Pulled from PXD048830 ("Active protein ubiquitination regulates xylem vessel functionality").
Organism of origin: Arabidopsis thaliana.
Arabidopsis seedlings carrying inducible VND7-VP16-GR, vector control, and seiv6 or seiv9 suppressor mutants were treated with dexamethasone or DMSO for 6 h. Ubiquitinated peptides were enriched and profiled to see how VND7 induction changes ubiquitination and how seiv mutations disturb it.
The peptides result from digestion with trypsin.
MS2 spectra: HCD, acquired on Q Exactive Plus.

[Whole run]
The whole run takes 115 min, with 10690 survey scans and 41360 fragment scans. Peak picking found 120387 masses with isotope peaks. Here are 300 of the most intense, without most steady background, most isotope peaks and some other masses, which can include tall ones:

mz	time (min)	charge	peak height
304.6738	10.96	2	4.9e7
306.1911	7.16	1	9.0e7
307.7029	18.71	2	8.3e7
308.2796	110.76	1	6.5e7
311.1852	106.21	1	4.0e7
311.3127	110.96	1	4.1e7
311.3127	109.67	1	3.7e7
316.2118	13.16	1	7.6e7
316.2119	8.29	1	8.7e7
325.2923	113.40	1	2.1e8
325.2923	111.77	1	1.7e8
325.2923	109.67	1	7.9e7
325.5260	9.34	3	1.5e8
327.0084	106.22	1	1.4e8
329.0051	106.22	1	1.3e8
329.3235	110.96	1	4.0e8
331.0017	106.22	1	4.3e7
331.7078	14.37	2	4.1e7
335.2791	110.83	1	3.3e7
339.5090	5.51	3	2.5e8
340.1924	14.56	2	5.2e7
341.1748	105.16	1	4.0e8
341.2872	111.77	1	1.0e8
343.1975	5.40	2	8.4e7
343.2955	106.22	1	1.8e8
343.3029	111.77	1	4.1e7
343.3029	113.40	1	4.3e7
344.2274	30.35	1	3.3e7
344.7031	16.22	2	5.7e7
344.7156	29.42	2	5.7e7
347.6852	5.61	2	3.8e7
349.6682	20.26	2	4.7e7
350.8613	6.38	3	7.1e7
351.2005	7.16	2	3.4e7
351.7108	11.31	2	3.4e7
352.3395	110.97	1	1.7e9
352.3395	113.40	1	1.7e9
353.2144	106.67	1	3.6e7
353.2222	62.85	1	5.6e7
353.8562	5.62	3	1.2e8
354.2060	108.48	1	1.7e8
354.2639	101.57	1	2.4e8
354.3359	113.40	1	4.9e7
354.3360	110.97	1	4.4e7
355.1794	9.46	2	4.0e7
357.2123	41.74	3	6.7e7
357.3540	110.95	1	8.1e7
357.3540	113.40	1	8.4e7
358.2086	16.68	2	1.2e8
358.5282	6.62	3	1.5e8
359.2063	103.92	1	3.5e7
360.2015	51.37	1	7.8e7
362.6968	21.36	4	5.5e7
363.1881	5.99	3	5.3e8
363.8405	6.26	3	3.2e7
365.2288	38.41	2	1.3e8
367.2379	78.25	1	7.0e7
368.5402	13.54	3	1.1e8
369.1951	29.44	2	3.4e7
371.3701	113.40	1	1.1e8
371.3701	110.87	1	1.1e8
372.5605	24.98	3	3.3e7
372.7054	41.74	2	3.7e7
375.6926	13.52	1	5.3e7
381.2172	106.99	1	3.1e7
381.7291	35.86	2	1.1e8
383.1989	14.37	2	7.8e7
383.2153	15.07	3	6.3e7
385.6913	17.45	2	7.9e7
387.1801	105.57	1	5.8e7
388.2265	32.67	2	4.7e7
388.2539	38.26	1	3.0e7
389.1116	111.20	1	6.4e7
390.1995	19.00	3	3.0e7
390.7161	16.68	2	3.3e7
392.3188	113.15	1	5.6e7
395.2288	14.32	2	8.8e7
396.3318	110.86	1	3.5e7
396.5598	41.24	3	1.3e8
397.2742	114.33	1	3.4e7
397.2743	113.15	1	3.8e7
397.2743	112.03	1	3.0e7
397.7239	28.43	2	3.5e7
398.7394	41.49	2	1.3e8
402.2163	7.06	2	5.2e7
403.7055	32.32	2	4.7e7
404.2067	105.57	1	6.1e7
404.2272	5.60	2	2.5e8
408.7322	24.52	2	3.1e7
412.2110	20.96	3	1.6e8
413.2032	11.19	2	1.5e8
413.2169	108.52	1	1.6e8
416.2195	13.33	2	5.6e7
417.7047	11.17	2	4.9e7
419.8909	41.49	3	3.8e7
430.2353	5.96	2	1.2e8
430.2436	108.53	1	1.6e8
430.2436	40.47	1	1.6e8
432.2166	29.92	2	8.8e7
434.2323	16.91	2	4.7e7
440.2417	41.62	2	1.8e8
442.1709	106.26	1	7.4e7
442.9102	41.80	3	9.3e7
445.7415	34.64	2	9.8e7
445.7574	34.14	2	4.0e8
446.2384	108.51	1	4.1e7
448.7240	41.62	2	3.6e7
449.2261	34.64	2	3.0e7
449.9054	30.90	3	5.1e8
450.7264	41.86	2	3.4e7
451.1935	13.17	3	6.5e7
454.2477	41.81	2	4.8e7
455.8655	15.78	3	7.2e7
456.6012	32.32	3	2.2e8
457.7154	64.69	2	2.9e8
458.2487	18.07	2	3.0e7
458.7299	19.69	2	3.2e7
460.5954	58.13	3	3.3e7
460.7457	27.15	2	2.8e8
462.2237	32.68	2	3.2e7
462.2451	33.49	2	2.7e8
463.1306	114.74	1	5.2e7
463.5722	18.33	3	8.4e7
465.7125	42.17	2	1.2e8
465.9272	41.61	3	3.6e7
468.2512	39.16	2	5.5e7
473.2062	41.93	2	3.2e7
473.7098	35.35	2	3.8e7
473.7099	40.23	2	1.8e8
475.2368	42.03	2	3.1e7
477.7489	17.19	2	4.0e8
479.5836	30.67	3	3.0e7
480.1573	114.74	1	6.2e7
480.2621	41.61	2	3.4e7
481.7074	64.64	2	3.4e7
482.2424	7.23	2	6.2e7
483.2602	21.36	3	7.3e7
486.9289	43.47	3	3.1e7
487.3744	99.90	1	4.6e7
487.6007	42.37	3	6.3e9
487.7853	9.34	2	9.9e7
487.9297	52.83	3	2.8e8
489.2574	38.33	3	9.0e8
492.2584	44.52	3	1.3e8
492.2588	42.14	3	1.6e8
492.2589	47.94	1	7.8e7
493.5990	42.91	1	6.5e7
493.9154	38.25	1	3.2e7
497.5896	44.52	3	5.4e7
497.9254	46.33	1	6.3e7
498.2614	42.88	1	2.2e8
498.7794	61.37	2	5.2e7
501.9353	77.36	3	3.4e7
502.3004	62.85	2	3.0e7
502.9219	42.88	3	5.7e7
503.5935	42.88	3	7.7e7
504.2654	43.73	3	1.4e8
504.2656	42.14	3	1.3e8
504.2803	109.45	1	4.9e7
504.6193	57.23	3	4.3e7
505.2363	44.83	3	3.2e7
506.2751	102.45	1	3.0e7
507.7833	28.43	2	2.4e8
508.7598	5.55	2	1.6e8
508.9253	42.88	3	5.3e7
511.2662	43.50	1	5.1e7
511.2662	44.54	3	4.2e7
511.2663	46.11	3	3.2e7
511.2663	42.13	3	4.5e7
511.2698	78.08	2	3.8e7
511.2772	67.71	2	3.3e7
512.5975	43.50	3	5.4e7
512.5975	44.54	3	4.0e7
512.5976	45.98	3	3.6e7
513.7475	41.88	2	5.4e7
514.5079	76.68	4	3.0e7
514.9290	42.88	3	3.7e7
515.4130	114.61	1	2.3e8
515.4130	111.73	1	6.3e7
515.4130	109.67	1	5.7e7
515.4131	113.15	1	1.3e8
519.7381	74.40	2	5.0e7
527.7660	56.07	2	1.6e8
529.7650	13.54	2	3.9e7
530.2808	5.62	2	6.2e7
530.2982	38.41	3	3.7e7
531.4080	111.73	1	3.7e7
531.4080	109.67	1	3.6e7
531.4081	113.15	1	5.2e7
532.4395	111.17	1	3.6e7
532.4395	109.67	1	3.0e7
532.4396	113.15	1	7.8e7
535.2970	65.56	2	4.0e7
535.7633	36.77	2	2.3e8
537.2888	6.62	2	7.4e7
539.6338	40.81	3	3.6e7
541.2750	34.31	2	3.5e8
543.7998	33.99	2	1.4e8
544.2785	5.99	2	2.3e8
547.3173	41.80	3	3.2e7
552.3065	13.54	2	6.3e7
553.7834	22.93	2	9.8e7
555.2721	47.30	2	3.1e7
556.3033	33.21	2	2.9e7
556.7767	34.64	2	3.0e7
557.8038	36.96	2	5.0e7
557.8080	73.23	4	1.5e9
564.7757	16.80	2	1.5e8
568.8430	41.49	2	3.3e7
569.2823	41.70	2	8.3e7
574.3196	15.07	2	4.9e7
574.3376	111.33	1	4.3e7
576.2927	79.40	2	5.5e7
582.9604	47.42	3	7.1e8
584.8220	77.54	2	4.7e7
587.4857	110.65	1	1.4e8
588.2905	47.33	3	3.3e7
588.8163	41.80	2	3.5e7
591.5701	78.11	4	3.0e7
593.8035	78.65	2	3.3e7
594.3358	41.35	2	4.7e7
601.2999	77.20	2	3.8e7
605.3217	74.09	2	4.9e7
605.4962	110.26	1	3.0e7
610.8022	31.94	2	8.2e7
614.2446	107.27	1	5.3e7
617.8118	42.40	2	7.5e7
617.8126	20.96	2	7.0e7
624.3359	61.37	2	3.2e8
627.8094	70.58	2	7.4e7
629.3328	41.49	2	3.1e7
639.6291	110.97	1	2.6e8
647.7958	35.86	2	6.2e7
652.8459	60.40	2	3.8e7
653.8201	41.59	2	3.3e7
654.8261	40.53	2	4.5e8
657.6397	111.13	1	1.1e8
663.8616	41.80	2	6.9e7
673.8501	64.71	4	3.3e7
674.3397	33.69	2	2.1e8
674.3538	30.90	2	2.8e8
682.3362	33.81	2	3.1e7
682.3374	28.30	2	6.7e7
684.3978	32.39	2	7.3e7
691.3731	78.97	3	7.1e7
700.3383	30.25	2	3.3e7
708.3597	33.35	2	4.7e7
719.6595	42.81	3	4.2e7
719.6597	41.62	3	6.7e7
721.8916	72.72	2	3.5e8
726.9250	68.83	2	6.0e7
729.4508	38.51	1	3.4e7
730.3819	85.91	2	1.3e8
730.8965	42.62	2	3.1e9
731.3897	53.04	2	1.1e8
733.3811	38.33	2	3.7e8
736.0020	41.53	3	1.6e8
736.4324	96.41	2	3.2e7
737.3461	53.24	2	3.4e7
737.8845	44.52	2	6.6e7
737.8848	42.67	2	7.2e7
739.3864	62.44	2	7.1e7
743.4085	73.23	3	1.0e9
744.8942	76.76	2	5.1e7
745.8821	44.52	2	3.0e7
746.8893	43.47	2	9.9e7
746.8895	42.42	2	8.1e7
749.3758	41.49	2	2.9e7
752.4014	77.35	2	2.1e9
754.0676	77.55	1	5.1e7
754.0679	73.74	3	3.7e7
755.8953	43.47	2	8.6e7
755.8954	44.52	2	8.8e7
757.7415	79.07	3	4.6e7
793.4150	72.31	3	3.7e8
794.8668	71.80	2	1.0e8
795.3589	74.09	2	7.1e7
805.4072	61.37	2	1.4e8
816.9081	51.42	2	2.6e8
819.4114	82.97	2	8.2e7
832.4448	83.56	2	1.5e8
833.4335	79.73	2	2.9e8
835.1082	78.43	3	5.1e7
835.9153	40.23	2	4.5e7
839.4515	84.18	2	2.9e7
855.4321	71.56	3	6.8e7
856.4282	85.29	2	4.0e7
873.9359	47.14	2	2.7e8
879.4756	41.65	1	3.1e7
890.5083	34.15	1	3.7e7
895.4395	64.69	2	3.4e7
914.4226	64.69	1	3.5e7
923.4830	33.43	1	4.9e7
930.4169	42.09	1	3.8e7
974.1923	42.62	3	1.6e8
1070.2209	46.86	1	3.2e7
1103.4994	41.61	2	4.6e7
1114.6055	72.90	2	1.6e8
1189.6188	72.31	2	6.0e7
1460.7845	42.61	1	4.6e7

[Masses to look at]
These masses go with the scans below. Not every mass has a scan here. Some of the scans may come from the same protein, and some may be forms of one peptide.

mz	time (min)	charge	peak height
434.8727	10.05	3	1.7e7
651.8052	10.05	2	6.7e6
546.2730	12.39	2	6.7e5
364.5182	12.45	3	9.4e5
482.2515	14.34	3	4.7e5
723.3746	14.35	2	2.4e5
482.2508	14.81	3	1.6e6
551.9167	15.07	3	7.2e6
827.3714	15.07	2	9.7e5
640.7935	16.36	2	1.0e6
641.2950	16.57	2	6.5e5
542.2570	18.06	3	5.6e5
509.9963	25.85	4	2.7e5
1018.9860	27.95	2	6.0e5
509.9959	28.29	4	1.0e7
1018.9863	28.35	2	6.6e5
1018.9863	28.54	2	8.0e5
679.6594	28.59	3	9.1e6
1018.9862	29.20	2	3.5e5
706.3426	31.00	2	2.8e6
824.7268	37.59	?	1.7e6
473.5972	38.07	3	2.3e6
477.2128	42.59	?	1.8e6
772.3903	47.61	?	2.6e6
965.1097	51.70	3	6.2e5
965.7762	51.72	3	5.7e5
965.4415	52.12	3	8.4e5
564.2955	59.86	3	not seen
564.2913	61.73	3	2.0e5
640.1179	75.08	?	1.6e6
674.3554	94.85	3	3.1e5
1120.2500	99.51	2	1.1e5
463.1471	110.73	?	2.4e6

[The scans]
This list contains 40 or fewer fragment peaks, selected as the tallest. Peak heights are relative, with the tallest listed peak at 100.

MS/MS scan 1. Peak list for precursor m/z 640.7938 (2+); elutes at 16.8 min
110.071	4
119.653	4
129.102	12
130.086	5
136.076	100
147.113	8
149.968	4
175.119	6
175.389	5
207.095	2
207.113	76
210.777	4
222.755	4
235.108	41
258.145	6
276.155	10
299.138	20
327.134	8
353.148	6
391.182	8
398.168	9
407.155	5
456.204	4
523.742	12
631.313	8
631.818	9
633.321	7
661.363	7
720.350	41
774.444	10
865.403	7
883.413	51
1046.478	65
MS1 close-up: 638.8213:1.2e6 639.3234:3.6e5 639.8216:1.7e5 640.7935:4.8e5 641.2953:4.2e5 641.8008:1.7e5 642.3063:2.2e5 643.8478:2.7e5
What it could be:
1. AYYYSK(gg)DEK: 99%
Ion assignments:
y1-18: 129.10
y1-17: 130.09
Y immonium: 136.08
y1: 147.11
a2: 207.11
b2: 235.11
y2-18: 258.15
y2: 276.16
int(YY-28): 299.14
int(YY): 327.13
y3: 391.18
b3: 398.17
y7^2: 523.74
y4: 633.32
y5: 720.35
y6-18: 865.40
y6: 883.41
y7: 1046.48

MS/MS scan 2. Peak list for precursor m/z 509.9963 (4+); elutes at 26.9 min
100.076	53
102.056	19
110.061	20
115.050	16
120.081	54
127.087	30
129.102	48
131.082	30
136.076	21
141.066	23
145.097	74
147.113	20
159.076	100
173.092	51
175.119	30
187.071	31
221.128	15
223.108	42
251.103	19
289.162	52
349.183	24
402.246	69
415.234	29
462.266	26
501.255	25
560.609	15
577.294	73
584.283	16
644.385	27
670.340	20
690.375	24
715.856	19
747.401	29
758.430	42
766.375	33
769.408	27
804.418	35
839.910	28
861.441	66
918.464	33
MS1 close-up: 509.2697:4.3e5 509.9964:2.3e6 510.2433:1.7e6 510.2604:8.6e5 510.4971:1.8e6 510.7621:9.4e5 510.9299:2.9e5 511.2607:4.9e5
What it could be:
1. ATGEFTKDENDANK(gg)LNR: 98%
Ion assignments:
E immonium: 102.06
F immonium: 120.08
a2: 145.10
b2: 173.09
y1: 175.12
y2: 289.16
y3: 402.25
y6^2: 415.23
y4: 644.39
y11^2: 715.86
y5: 758.43
y12^2: 766.38
y13^2: 839.91

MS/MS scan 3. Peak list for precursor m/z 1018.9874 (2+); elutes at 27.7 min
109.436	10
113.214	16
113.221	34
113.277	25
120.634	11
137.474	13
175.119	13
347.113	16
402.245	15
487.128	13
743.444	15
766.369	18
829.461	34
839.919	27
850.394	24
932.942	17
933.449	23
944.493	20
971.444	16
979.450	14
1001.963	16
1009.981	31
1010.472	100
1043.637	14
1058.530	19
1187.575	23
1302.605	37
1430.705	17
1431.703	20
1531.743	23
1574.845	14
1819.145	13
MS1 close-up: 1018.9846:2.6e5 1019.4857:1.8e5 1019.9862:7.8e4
The same neutral mass as scan 2, in a different charge state. Shared peaks include that scan's y1, y3, y12^2 and y13^2.
What it could be:
1. ATGEFTKDENDANK(gg)LNR: 99%
Ion assignments:
y1: 175.12
y3: 402.25
y12^2: 766.37
y6: 829.46
y13^2: 839.92
b8: 850.39
y15^2: 932.94
y15^2 isotope: 933.45
y7: 944.49
b9: 979.45
precursor-18^2: 1009.98
precursor-17^2: 1010.47
y8: 1058.53
y9: 1187.58
y10: 1302.61
y11: 1430.71
y11 isotope: 1431.70
y12: 1531.74

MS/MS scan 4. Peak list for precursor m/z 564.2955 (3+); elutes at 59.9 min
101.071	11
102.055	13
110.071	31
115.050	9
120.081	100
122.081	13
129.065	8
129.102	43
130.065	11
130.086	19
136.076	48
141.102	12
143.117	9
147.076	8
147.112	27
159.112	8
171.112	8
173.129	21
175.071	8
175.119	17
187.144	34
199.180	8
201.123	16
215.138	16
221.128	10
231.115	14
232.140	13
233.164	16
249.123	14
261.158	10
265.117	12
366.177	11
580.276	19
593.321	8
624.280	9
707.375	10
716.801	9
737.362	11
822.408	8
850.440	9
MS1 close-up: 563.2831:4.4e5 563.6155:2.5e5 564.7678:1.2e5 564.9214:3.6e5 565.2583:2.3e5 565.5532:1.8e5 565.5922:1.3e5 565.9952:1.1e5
What it could be:
1. EFLDHIIK(gg)STNMK selected as M+1: 90%
Ion assignments:
a1: 102.06
H immonium: 110.07
F immonium: 120.08
y1-18: 129.10
y1-17: 130.09
y1: 147.11
int(FL-28): 233.16
a2: 249.12
int(FL): 261.16
int(LDH): 366.18
y5: 580.28
y9^2: 593.32
b5-18: 624.28
y11^2: 707.38
b6-18: 737.36
y6: 822.41
b7-18: 850.44

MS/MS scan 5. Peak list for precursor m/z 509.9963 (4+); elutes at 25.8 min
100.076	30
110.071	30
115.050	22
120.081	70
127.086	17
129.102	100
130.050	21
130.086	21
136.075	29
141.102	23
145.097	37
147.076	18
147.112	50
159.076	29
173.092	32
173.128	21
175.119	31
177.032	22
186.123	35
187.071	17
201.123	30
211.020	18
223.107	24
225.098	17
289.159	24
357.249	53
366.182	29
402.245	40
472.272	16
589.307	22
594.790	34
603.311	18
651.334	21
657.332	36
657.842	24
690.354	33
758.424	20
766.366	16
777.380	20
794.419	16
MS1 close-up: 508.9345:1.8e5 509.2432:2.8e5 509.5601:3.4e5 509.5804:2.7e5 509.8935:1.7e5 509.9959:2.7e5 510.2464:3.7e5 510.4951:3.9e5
Same precursor as scan 2. The peaks in common include that scan's b2, y1, y2, y3 and y5.
What it could be:
1. ATGEFTKDENDANK(gg)LNR: 85%
Ion assignments:
F immonium: 120.08
a2: 145.10
b2: 173.09
y1: 175.12
y2: 289.16
y3: 402.25
y5: 758.42

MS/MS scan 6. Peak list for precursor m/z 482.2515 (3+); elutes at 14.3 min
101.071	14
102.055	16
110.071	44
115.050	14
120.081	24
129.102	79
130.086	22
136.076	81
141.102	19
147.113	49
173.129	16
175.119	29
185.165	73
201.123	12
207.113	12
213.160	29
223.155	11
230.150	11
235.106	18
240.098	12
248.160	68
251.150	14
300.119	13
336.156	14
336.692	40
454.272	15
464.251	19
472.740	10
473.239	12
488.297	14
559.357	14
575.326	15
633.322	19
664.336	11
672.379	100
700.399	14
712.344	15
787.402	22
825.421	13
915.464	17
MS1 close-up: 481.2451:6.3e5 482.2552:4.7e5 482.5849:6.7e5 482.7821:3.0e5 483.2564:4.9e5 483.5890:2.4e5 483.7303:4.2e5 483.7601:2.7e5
What it could be:
1. VLSTEQDPSAK(gg)R: 99%
Ion assignments:
Q immonium: 101.07
E immonium: 102.06
y1: 175.12
a2: 185.17
b2: 213.16
int(DPS): 300.12
y5^2: 336.69
y3: 488.30
y4: 575.33
y11-18^2: 664.34
y5: 672.38
y6: 787.40
y7: 915.46

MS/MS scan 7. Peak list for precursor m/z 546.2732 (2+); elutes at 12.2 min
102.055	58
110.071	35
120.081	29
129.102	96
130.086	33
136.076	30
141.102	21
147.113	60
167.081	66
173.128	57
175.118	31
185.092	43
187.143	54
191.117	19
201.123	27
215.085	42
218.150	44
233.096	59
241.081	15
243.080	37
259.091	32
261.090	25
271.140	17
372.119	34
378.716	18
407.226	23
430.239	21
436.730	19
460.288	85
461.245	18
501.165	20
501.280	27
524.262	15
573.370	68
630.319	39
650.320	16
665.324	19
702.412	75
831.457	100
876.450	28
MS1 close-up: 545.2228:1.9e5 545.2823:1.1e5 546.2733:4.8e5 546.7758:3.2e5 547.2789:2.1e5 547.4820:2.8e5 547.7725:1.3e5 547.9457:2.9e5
What it could be:
1. EMEELK(gg)AK: 99%
Ion assignments:
a1: 102.06
y1-18: 129.10
y1-17: 130.09
y1: 147.11
y2-17: 201.12
y2: 218.15
a2: 233.10
int(EE-18): 241.08
b2-18: 243.08
int(EE): 259.09
b2: 261.09
b3-18: 372.12
y6-18^2: 407.23
y3: 460.29
b4-18: 501.17
y4: 573.37
y5: 702.41
y6: 831.46

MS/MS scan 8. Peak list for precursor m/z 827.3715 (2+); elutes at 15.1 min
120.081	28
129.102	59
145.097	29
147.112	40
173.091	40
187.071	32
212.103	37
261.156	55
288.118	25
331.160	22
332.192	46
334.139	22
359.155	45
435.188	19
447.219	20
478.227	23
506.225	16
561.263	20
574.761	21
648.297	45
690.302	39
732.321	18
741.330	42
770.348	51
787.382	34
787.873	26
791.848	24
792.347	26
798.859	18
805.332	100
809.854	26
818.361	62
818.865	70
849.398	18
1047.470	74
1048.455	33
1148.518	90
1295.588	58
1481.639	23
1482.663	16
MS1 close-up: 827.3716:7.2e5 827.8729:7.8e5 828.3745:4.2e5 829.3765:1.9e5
Relative to scan 2, the neutral mass is about 383.23 Da lighter. Recurring here: that scan's b2. Moved by the same mass, divided by the ion's charge: scan 2's y4 to 261.16 (y2 here), y12^2 to 574.76 (y9^2 here), y13^2 to 648.30 (y10^2 here).
What it could be:
1. ATGEFTK(gg)DENDANK: 99%
Ion assignments:
F immonium: 120.08
y1-18: 129.10
a2: 145.10
y1: 147.11
b2: 173.09
int(GE): 187.07
b3-18: 212.10
y2: 261.16
int(TGE): 288.12
a4: 331.16
y3: 332.19
int(GEF): 334.14
b4: 359.16
int(TGEF): 435.19
y4: 447.22
a5: 478.23
b5: 506.23
y5: 561.26
y9^2: 574.76
y10^2: 648.30
y6: 690.30
y12-18^2: 732.32
y12^2: 741.33
y13^2: 791.85
y13^2 isotope: 792.35
y7: 805.33
precursor-18^2: 818.36
precursor-17^2: 818.87
b7: 849.40
y8: 1047.47
y9: 1148.52
y10: 1295.59
y12: 1481.64

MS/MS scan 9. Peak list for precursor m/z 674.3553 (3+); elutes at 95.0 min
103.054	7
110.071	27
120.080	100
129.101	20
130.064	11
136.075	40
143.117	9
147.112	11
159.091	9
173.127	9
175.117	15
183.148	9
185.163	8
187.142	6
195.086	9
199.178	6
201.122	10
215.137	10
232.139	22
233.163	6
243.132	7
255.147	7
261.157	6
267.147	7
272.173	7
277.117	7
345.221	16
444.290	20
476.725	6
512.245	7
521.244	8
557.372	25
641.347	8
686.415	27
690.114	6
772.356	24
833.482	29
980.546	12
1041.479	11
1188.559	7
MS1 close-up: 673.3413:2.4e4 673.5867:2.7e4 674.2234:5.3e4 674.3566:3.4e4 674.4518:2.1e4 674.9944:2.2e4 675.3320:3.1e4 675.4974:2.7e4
What it could be:
1. TQHYELPTAFFELVLGR: 99%
Ion assignments:
H immonium: 110.07
F immonium: 120.08
Y immonium: 136.08
y1: 175.12
int(EL-28): 215.14
y2: 232.14
int(EL): 243.13
int(FE): 277.12
y3: 345.22
y4: 444.29
b8-18^2: 476.73
b9-18^2: 512.25
b9^2: 521.24
y5: 557.37
y6: 686.42
b6: 772.36
y7: 833.48
y8: 980.55
b10: 1188.56

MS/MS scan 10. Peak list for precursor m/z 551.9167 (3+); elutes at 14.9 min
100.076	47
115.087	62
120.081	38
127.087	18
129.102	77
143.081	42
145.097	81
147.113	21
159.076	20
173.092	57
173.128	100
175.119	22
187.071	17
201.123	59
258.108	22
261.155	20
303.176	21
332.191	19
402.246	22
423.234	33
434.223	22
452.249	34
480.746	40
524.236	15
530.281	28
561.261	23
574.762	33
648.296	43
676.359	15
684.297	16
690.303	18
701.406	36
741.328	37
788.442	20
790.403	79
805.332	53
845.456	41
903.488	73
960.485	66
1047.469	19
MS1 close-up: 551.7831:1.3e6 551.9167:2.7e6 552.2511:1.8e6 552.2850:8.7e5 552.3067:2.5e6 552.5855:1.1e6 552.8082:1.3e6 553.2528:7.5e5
The same neutral mass as scan 8, at another charge and at about the same time. The peaks in common include scan 8's y3, y5, y6, y7, y8, y9^2, y10^2 and y12^2.
What it could be:
1. ATGEFTK(gg)DENDANK: 99%
Ion assignments:
F immonium: 120.08
y1-18: 129.10
a2: 145.10
y1: 147.11
b2: 173.09
y2: 261.16
y3: 332.19
y8^2: 524.24
y5: 561.26
y9^2: 574.76
y10^2: 648.30
y6: 690.30
y12^2: 741.33
y7: 805.33
y8: 1047.47

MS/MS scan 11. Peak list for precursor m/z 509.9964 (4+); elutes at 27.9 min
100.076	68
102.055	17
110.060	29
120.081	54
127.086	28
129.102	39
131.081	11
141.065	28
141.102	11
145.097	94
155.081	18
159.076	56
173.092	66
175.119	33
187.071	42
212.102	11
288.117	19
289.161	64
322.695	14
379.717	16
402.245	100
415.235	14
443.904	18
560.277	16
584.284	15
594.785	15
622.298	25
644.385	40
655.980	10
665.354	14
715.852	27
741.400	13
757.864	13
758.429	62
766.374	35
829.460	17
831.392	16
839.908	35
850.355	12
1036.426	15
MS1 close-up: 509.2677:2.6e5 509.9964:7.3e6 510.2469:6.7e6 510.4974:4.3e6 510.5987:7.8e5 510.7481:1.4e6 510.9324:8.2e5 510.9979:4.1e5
Same precursor as scan 2. The peaks in common include scan 2's y2, y3, y4, y5, y6^2, y11^2, y12^2 and y13^2.
What it could be:
1. ATGEFTKDENDANK(gg)LNR: 99%
Ion assignments:
E immonium: 102.06
F immonium: 120.08
int(TG-28): 131.08
int(TG-18): 141.07
a2: 145.10
b2-18: 155.08
int(TG): 159.08
b2: 173.09
y1: 175.12
int(GE): 187.07
b3-18: 212.10
int(TGE): 288.12
y2: 289.16
y4^2: 322.70
y5^2: 379.72
y3: 402.25
y6^2: 415.24
y13^3: 560.28
y15^3: 622.30
y4: 644.39
y16^3: 655.98
y11^2: 715.85
y5-17: 741.40
y12-17^2: 757.86
y5: 758.43
y12^2: 766.37
y6: 829.46
y13-17^2: 831.39
y13^2: 839.91

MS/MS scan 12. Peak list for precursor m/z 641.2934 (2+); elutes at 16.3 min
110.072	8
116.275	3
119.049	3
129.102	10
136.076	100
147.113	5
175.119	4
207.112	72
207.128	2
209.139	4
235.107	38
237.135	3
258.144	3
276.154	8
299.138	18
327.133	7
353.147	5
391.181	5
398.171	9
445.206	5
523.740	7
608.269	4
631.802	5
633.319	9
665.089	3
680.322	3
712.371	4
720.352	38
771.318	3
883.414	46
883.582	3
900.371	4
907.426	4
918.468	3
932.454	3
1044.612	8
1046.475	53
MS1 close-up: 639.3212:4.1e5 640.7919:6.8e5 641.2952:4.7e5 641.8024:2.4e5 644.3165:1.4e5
What it could be:
1. AYYYSK(gg)DEK selected as M+1: 99%
Ion assignments:
y1-18: 129.10
Y immonium: 136.08
y1: 147.11
a2: 207.11
b2: 235.11
y2-18: 258.14
y2: 276.15
int(YY-28): 299.14
int(YY): 327.13
y3: 391.18
b3: 398.17
int(SK(gg)D): 445.21
y7^2: 523.74
int(YSK(gg)D): 608.27
y4: 633.32
y5: 720.35
y6: 883.41
y7: 1046.48

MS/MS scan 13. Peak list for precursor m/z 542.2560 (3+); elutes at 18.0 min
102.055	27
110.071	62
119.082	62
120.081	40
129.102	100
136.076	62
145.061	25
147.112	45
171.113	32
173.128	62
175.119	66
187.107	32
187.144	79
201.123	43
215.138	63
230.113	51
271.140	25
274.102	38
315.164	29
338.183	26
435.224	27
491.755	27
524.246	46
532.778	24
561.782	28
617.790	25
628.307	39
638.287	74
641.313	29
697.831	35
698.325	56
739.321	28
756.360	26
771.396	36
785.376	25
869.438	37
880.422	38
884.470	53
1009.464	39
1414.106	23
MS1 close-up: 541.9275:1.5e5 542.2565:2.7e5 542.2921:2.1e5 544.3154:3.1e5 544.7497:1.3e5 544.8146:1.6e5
What it could be:
1. TQSGELEK(gg)NGEYR: 99%
Ion assignments:
E immonium: 102.06
Y immonium: 136.08
y1: 175.12
b2: 230.11
int(SGE): 274.10
y2: 338.18
y4: 524.25
y8^2: 561.78
y9-17^2: 617.79
y5: 638.29
y11^2: 698.33
y6: 880.42
y7: 1009.46

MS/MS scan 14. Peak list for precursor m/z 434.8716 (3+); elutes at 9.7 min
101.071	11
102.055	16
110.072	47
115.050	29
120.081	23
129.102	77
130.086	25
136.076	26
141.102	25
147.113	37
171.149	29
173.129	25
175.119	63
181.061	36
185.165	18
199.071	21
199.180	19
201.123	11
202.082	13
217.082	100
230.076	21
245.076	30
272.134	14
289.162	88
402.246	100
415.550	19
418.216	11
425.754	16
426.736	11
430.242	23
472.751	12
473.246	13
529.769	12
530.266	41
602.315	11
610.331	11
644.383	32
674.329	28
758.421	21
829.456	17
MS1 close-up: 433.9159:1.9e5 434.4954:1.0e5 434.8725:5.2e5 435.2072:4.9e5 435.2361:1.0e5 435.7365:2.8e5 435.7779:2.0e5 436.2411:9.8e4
Relative to scan 2, the neutral mass is about 734.36 Da lighter. Recurring here: scan 2's y1, y2, y3, y4 and y5.
What it could be:
1. DENDANK(gg)LNR: 99%
Ion assignments:
E immonium: 102.06
y1: 175.12
int(ND-28): 202.08
a2: 217.08
int(ND): 230.08
b2: 245.08
y2-17: 272.13
y2: 289.16
y3: 402.25
y7^2: 472.75
y8^2: 529.77
y4: 644.38
y5: 758.42
y6: 829.46

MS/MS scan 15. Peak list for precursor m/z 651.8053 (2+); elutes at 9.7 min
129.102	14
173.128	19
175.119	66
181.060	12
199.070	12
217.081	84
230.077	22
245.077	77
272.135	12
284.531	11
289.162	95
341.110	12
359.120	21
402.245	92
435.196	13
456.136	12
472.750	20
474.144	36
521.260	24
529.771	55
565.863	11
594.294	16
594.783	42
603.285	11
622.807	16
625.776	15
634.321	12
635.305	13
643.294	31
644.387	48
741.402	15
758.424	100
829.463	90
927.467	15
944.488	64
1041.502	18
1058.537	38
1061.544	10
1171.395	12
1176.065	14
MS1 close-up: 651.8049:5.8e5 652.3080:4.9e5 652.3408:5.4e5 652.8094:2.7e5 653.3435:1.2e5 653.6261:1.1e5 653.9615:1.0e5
Same neutral mass as scan 14, in a different charge state and at about the same time. The peaks in common include that scan's y1, y2, y3, y4, y5, y6, y7^2 and y8^2.
What it could be:
1. DENDANK(gg)LNR: 99%
Ion assignments:
y1: 175.12
a2: 217.08
int(ND): 230.08
b2: 245.08
y2-17: 272.14
y2: 289.16
b3-18: 341.11
b3: 359.12
y3: 402.25
b4-18: 456.14
y7^2: 472.75
b4: 474.14
y8-17^2: 521.26
y8^2: 529.77
y9^2: 594.29
precursor-17^2: 643.29
y4: 644.39
y5-17: 741.40
y5: 758.42
y6: 829.46
y7-17: 927.47
y7: 944.49
y8-17: 1041.50
y8: 1058.54

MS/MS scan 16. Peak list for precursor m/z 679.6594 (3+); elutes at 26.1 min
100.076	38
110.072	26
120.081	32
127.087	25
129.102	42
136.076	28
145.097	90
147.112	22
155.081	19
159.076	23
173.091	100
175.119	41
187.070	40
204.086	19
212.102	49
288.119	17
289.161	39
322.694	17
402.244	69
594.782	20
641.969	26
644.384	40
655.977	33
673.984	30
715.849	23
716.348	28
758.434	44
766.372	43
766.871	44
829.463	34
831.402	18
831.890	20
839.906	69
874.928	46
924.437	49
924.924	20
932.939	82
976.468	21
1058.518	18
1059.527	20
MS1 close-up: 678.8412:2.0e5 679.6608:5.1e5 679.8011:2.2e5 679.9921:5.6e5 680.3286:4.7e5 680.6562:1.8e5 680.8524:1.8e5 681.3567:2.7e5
Same neutral mass as scan 11, at another charge, but 2 min earlier. The peaks in common include scan 11's y4, y4^2, y5, y6, y11^2, y12^2, y13^2 and y16^3.
What it could be:
1. ATGEFTKDENDANK(gg)LNR: 98%
Ion assignments:
F immonium: 120.08
a2: 145.10
b2-18: 155.08
int(TG): 159.08
b2: 173.09
y1: 175.12
int(GE): 187.07
b3-18: 212.10
int(TGE): 288.12
y2: 289.16
y4^2: 322.69
y3: 402.24
y4: 644.38
y16^3: 655.98
precursor-17^3: 673.98
y11^2: 715.85
y11^2 isotope: 716.35
y5: 758.43
y12^2: 766.37
y12^2 isotope: 766.87
y6: 829.46
y13-17^2: 831.40
y13^2: 839.91
y15-17^2: 924.44
y15^2: 932.94
y8: 1058.52
y8 isotope: 1059.53

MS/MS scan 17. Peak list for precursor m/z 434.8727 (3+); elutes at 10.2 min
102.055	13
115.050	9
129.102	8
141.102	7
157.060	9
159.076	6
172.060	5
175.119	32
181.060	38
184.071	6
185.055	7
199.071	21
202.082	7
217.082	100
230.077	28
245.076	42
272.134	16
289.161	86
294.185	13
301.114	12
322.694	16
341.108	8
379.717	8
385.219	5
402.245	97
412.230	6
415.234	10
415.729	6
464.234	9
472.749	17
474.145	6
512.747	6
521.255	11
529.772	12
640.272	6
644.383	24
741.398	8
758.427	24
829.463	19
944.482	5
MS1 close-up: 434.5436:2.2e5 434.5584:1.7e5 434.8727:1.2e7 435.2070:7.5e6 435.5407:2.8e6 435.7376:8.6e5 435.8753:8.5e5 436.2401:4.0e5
The same neutral mass as scan 15, in a different charge state and at about the same time. The peaks in common include that scan's y2, y3, y4, y5, y6, y7, y7^2 and y8^2.
What it could be:
1. DENDANK(gg)LNR: 99%
Ion assignments:
E immonium: 102.06
y1: 175.12
int(ND-28): 202.08
a2: 217.08
int(ND): 230.08
b2: 245.08
y2-17: 272.13
y2: 289.16
int(NDA): 301.11
y4^2: 322.69
b3-18: 341.11
y5^2: 379.72
y3-17: 385.22
y3: 402.25
y6^2: 415.23
y7-17^2: 464.23
y7^2: 472.75
b4: 474.15
y8-17^2: 521.26
y8^2: 529.77
y4: 644.38
y5-17: 741.40
y5: 758.43
y6: 829.46
y7: 944.48

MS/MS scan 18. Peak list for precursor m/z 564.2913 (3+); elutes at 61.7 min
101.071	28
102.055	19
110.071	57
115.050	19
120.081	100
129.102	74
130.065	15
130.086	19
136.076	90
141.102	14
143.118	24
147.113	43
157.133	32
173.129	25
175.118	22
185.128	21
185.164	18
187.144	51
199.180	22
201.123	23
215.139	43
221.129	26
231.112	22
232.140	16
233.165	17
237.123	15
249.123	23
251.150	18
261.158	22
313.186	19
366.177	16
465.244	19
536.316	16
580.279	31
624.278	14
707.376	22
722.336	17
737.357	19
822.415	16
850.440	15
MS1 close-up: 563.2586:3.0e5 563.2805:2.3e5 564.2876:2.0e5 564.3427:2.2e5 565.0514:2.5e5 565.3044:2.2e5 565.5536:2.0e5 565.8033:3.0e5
What it could be:
1. EFLDHIIK(gg)STNMK selected as M+1: 85%
Ion assignments:
a1: 102.06
H immonium: 110.07
F immonium: 120.08
y1-18: 129.10
y1-17: 130.09
y1: 147.11
a2: 249.12
int(LDH): 366.18
y5: 580.28
b5-18: 624.28
y11^2: 707.38
b6-18: 737.36
y6: 822.42
b7-18: 850.44

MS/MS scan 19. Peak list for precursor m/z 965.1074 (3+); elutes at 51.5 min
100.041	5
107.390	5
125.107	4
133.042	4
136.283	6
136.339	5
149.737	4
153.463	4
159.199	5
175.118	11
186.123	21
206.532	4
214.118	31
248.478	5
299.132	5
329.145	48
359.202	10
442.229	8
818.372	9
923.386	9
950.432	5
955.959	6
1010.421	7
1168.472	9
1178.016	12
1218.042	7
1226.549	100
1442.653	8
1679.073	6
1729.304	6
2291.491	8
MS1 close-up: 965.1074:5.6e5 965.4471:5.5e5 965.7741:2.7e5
What it could be:
1. NVDLPPGASSSK(gg)EEVTGTSSGMGGETER: 90%
Ion assignments:
y1: 175.12
a2: 186.12
b2: 214.12
b3: 329.15
b4: 442.23
y9: 923.39
y10: 1010.42
y23^2: 1178.02
y24-17^2: 1218.04
y24^2: 1226.55

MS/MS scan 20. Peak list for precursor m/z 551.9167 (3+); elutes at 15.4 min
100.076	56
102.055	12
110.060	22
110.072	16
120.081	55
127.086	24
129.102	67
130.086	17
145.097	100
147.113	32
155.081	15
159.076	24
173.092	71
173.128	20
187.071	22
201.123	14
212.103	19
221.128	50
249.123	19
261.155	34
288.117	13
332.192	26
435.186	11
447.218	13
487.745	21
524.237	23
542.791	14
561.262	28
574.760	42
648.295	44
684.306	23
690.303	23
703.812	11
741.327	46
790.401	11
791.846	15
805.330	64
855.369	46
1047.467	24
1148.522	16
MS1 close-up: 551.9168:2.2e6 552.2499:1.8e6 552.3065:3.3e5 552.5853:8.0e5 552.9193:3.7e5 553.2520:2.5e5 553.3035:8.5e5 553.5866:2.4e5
Same precursor as scan 10. Recurring here: scan 10's y5, y6, y7, y8, y8^2, y9^2, y10^2 and y12^2.
What it could be:
1. ATGEFTK(gg)DENDANK: 99%
Ion assignments:
E immonium: 102.06
F immonium: 120.08
y1-18: 129.10
y1-17: 130.09
a2: 145.10
y1: 147.11
b2-18: 155.08
int(TG): 159.08
b2: 173.09
int(GE): 187.07
b3-18: 212.10
int(FT-28): 221.13
int(FT): 249.12
y2: 261.16
int(TGE): 288.12
y3: 332.19
int(TGEF): 435.19
y4: 447.22
y8^2: 524.24
y5: 561.26
y9^2: 574.76
y10^2: 648.30
y6: 690.30
y11-18^2: 703.81
y12^2: 741.33
y13^2: 791.85
y7: 805.33
y8: 1047.47
y9: 1148.52

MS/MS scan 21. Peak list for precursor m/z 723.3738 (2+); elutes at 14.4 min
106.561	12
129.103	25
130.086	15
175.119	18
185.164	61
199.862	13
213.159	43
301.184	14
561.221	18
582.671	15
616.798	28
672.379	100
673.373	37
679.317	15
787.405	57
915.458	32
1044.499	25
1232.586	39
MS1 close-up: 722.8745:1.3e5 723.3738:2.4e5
What it could be:
1. VLSTEQDPSAK(gg)R selected as M+1: 99%
Ion assignments:
y1: 175.12
a2: 185.16
b2: 213.16
y10^2: 616.80
y5: 672.38
y6: 787.41
y7: 915.46
y8: 1044.50
y10: 1232.59

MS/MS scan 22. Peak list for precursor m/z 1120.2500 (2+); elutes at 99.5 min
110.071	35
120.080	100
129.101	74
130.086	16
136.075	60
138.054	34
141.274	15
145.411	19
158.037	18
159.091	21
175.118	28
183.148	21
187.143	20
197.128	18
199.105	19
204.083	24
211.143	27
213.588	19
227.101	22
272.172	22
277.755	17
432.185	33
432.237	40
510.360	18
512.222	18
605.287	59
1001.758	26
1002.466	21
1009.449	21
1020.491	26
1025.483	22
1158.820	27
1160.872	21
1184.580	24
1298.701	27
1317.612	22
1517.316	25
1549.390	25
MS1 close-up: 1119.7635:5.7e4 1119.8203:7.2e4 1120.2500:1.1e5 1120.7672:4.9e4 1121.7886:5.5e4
What it could be: unassigned

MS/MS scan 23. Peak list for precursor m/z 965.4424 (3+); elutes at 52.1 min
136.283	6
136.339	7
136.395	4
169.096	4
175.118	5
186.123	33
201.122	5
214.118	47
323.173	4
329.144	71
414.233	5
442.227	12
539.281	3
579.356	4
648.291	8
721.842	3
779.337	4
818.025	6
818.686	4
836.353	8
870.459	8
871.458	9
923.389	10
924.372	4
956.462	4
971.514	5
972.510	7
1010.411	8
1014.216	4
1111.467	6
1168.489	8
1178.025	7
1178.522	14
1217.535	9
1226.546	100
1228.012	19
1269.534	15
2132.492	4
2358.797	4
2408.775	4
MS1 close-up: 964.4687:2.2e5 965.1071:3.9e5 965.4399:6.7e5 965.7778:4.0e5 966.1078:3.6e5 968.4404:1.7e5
What it could be:
1. NVDLPPGASSSK(gg)EEVTGTSSGMGGETER selected as M+1: 90%
Ion assignments:
y1: 175.12
a2: 186.12
int(VT): 201.12
b2: 214.12
int(PPGA): 323.17
b3: 329.14
a4: 414.23
b4: 442.23
b5: 539.28
y6: 648.29
y7: 779.34
y8: 836.35
y9: 923.39
y10: 1010.41
y11: 1111.47
y12: 1168.49
y23^2: 1178.03
y23^2 isotope: 1178.52
y24-18^2: 1217.54
y24^2: 1226.55
y13: 1269.53

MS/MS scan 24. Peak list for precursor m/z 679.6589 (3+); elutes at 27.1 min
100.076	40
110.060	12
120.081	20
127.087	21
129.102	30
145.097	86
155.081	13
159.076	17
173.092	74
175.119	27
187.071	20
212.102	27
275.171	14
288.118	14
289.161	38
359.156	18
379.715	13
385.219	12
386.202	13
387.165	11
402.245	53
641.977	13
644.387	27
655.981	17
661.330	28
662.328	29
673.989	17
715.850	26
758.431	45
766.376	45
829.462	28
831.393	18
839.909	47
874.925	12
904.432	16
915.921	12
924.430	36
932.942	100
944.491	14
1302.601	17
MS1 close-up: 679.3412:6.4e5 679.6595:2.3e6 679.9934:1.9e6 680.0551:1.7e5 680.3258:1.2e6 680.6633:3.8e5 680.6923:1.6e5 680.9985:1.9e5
The same neutral mass as scan 2, at another charge and at about the same time. Shared peaks include that scan's y1, y2, y3, y4, y5, y11^2, y12^2 and y13^2.
What it could be:
1. ATGEFTKDENDANK(gg)LNR: 99%
Ion assignments:
F immonium: 120.08
a2: 145.10
b2-18: 155.08
int(TG): 159.08
b2: 173.09
y1: 175.12
int(GE): 187.07
b3-18: 212.10
int(TGE): 288.12
y2: 289.16
b4: 359.16
y5^2: 379.72
y3-17: 385.22
y3: 402.25
y4: 644.39
y16^3: 655.98
precursor-17^3: 673.99
y11^2: 715.85
y5: 758.43
y12^2: 766.38
y6: 829.46
y13-17^2: 831.39
y13^2: 839.91
y14^2: 904.43
y15-17^2: 924.43
y15^2: 932.94
y7: 944.49
y10: 1302.60

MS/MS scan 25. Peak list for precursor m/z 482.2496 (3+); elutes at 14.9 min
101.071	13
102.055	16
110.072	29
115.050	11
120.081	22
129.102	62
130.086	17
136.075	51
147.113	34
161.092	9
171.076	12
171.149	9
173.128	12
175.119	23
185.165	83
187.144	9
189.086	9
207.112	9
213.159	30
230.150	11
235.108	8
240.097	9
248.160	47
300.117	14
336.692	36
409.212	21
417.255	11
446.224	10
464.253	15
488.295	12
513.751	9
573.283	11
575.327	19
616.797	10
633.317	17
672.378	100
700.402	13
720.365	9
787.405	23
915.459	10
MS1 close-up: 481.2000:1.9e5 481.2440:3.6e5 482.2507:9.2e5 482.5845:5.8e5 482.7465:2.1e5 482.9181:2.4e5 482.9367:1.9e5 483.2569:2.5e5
The same precursor as scan 6. Recurring here: that scan's b2, y1, y3, y4, y5, y5^2, y6 and y7.
What it could be:
1. VLSTEQDPSAK(gg)R: 99%
Ion assignments:
Q immonium: 101.07
E immonium: 102.06
int(ST-28): 161.09
int(ST-18): 171.08
y1: 175.12
a2: 185.17
int(ST): 189.09
b2: 213.16
int(DPS): 300.12
y5^2: 336.69
y2: 417.26
y3: 488.30
y8-18^2: 513.75
y9^2: 573.28
y4: 575.33
y10^2: 616.80
y5: 672.38
y6: 787.41
y7: 915.46

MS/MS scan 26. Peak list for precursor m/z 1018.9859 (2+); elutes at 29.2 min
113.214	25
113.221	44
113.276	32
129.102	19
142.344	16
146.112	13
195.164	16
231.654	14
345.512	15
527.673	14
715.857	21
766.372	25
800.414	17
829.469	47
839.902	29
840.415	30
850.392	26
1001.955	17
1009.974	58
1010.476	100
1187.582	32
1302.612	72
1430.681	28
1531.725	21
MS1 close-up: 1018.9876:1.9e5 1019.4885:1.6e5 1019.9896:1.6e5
Same neutral mass as scan 11, at another charge. Recurring here: scan 11's y6, y11^2, y12^2 and y13^2.
What it could be:
1. ATGEFTKDENDANK(gg)LNR: 90%
Ion assignments:
y11^2: 715.86
y12^2: 766.37
y6: 829.47
y13^2: 839.90
b8: 850.39
precursor-18^2: 1009.97
precursor-17^2: 1010.48
y9: 1187.58
y10: 1302.61
y11: 1430.68
y12: 1531.73

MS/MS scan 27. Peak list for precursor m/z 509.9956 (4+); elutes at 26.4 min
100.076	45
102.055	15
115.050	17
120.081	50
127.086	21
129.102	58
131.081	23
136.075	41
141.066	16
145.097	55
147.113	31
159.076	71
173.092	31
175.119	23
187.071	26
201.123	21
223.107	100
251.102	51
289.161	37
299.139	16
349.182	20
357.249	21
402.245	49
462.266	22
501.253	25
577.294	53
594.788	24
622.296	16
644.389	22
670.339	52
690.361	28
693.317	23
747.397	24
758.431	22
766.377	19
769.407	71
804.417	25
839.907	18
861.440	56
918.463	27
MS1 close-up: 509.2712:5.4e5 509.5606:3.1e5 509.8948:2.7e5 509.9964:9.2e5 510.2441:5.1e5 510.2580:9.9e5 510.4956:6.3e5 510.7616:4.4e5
The same neutral mass as scan 24, in a different charge state. Recurring here: scan 24's b2, y1, y2, y3, y4, y5, y12^2 and y13^2.
What it could be:
1. ATGEFTKDENDANK(gg)LNR: 85%
2. ATGEFTK(gg)DENDANKLNR: 10%
Ion assignments for the first candidate:
E immonium: 102.06
F immonium: 120.08
a2: 145.10
b2: 173.09
y1: 175.12
y2: 289.16
y3: 402.25
y15^3: 622.30
y4: 644.39
y5: 758.43
y12^2: 766.38
y13^2: 839.91

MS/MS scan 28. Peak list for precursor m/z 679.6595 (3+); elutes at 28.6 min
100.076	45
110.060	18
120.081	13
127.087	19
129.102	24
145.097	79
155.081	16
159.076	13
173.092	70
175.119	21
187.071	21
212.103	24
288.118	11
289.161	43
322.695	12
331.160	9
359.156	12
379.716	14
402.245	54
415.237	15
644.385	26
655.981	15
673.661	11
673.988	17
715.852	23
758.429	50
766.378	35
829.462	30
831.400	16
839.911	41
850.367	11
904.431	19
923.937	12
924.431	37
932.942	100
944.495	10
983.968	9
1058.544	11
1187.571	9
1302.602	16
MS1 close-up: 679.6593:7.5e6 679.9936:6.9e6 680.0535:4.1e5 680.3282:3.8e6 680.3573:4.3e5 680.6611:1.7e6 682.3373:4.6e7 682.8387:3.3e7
Same neutral mass as scan 11, in a different charge state. Recurring here: that scan's y5, y5^2, y6, y6^2, y11^2, y12^2, y13^2 and y16^3.
What it could be:
1. ATGEFTKDENDANK(gg)LNR: 99%
Ion assignments:
F immonium: 120.08
a2: 145.10
b2-18: 155.08
int(TG): 159.08
b2: 173.09
y1: 175.12
int(GE): 187.07
b3-18: 212.10
int(TGE): 288.12
y2: 289.16
y4^2: 322.70
a4: 331.16
b4: 359.16
y5^2: 379.72
y3: 402.25
y6^2: 415.24
y4: 644.39
y16^3: 655.98
precursor-18^3: 673.66
precursor-17^3: 673.99
y11^2: 715.85
y5: 758.43
y12^2: 766.38
y6: 829.46
y13-17^2: 831.40
y13^2: 839.91
y14^2: 904.43
y15-18^2: 923.94
y15-17^2: 924.43
y15^2: 932.94
y7: 944.50
y9: 1187.57
y10: 1302.60

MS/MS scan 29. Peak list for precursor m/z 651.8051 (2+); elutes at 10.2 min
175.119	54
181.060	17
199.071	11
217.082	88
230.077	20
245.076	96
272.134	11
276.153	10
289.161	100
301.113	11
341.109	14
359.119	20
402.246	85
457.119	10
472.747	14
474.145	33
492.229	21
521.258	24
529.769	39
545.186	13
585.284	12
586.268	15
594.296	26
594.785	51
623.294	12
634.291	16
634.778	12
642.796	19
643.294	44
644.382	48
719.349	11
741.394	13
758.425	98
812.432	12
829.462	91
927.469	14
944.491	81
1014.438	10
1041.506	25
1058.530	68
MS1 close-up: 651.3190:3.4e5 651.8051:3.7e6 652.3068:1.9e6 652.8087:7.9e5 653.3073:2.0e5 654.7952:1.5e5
Same precursor as scan 15. Shared peaks include that scan's y4, y5, y6, y7, y7^2, y8, y8^2 and y9^2.
What it could be:
1. DENDANK(gg)LNR: 99%
Ion assignments:
y1: 175.12
a2: 217.08
int(ND): 230.08
b2: 245.08
y2-17: 272.13
y2: 289.16
int(NDA): 301.11
b3-18: 341.11
b3: 359.12
y3: 402.25
b4-17: 457.12
y7^2: 472.75
b4: 474.15
y8-17^2: 521.26
y8^2: 529.77
b5: 545.19
y9-18^2: 585.28
y9^2: 594.30
precursor-18^2: 642.80
precursor-17^2: 643.29
y4: 644.38
y5-17: 741.39
y5: 758.43
y6-17: 812.43
y6: 829.46
y7-17: 927.47
y7: 944.49
b8: 1014.44
y8-17: 1041.51
y8: 1058.53

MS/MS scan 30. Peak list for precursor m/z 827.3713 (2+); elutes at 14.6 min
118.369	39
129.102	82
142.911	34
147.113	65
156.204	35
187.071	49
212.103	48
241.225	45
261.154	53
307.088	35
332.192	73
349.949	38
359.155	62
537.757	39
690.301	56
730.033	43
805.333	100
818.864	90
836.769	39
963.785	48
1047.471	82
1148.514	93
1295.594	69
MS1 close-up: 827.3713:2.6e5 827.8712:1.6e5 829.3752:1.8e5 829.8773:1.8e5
Same neutral mass as scan 10, in a different charge state and at about the same time. Shared peaks include that scan's y1, y2, y3, y6, y7 and y8.
What it could be:
1. ATGEFTK(gg)DENDANK: 99%
Ion assignments:
y1-18: 129.10
y1: 147.11
int(GE): 187.07
b3-18: 212.10
y2: 261.15
y3: 332.19
b4: 359.16
y6: 690.30
y7: 805.33
precursor-17^2: 818.86
y8: 1047.47
y9: 1148.51
y10: 1295.59

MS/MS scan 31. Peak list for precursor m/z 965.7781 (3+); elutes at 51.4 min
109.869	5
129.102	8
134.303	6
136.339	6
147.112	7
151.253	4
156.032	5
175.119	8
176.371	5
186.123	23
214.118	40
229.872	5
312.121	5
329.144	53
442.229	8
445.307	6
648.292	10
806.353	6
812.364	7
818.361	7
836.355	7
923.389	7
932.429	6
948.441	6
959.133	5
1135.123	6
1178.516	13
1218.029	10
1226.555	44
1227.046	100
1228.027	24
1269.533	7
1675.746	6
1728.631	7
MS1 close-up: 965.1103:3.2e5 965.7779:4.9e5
What it could be:
1. NVDLPPGASSSK(gg)EEVTGTSSGMGGETER selected as M+2: 90%
Ion assignments:
y1: 175.12
a2: 186.12
b2: 214.12
b3-17: 312.12
b3: 329.14
b4: 442.23
y6: 648.29
y8: 836.36
y9: 923.39
y24-17^2: 1218.03
y24^2: 1226.56
y24^2 isotope: 1227.05
y13: 1269.53

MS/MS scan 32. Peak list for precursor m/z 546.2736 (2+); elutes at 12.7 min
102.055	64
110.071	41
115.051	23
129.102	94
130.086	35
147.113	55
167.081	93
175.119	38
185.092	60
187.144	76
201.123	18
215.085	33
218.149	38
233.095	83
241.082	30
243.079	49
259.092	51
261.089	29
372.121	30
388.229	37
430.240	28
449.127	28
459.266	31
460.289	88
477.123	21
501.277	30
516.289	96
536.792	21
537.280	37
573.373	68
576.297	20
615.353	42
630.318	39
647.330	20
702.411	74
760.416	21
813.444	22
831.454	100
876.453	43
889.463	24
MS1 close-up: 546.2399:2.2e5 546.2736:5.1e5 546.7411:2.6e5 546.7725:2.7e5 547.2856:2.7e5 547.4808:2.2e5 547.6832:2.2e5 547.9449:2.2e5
Same precursor as scan 7. Shared peaks include that scan's b2, y1, y2, y3, y4, y5 and y6.
What it could be:
1. EMEELK(gg)AK: 99%
Ion assignments:
a1: 102.06
y1-18: 129.10
y1-17: 130.09
y1: 147.11
y2-17: 201.12
y2: 218.15
a2: 233.10
int(EE-18): 241.08
b2-18: 243.08
int(EE): 259.09
b2: 261.09
b3-18: 372.12
y3: 460.29
y4: 573.37
y5: 702.41
y6-18: 813.44
y6: 831.45

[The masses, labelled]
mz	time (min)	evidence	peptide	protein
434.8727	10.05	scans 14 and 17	DENDANK(gg)LNR	At4g31480 (or a close relative)
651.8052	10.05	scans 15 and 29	DENDANK(gg)LNR	At4g31480 (or a close relative)
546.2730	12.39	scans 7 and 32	EMEELK(gg)AK	At4g31480 (or a close relative)
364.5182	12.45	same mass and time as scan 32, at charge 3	EMEELK(gg)AK	At4g31480 (or a close relative)
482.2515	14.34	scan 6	VLSTEQDPSAK(gg)R	At4g31480 (or a close relative)
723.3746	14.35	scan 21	VLSTEQDPSAK(gg)R selected as M+1	At4g31480 (or a close relative)
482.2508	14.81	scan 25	VLSTEQDPSAK(gg)R	At4g31480 (or a close relative)
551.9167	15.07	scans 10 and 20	ATGEFTK(gg)DENDANK	At4g31480 (or a close relative)
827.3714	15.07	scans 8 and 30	ATGEFTK(gg)DENDANK	At4g31480 (or a close relative)
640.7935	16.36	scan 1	AYYYSK(gg)DEK	At2g26730 (or a close relative)
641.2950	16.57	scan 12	AYYYSK(gg)DEK selected as M+1	At2g26730 (or a close relative)
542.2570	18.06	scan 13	TQSGELEK(gg)NGEYR	At4g31480 (or a close relative)
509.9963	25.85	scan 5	ATGEFTKDENDANK(gg)LNR	At4g31480 (or a close relative)
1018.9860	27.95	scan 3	ATGEFTKDENDANK(gg)LNR	At4g31480 (or a close relative)
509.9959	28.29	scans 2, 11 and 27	ATGEFTKDENDANK(gg)LNR	At4g31480 (or a close relative)
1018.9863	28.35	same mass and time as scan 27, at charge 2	ATGEFTKDENDANK(gg)LNR (site uncertain)	At4g31480 (or a close relative)
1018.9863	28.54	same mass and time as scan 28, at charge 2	ATGEFTKDENDANK(gg)LNR	At4g31480 (or a close relative)
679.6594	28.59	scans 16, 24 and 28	ATGEFTKDENDANK(gg)LNR	At4g31480 (or a close relative)
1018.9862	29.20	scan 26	ATGEFTKDENDANK(gg)LNR	At4g31480 (or a close relative)
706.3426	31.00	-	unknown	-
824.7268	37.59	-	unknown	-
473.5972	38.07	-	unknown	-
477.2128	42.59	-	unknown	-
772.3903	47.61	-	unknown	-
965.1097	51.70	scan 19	NVDLPPGASSSK(gg)EEVTGTSSGMGGETER	At2g26730
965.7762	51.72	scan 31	NVDLPPGASSSK(gg)EEVTGTSSGMGGETER selected as M+2	At2g26730
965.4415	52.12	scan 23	NVDLPPGASSSK(gg)EEVTGTSSGMGGETER selected as M+1	At2g26730
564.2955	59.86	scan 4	EFLDHIIK(gg)STNMK selected as M+1	At4g31480 (or a close relative)
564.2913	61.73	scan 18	EFLDHIIK(gg)STNMK selected as M+1	At4g31480 (or a close relative)
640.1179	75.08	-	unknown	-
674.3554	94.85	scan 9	TQHYELPTAFFELVLGR	Uncharacterized protein (A0A654FV30)
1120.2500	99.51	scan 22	unknown	-
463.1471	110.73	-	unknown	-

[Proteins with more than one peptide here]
- Scans 1, 12, 19, 23 and 31: 2 peptides of Probable inactive receptor kinase At2g26730 (At2g26730, O48788). These scans cover residues 304-331 and 411-419 of its 658 residues. 1 of the peptides could also come from a close relative.
- Scans 2, 3, 4, 5, 6, 7, 8, 10, 11, 13, 14, 15, 16, 17, 18, 20, 21, 24, 25, 26, 27, 28, 29, 30 and 32: 7 peptides of Coatomer subunit beta-1 (At4g31480, Q9SV21). These scans cover residues 178-189, 363-375, 654-661, 700-716 and 864-876 of its 948 residues. Each could also come from a close relative.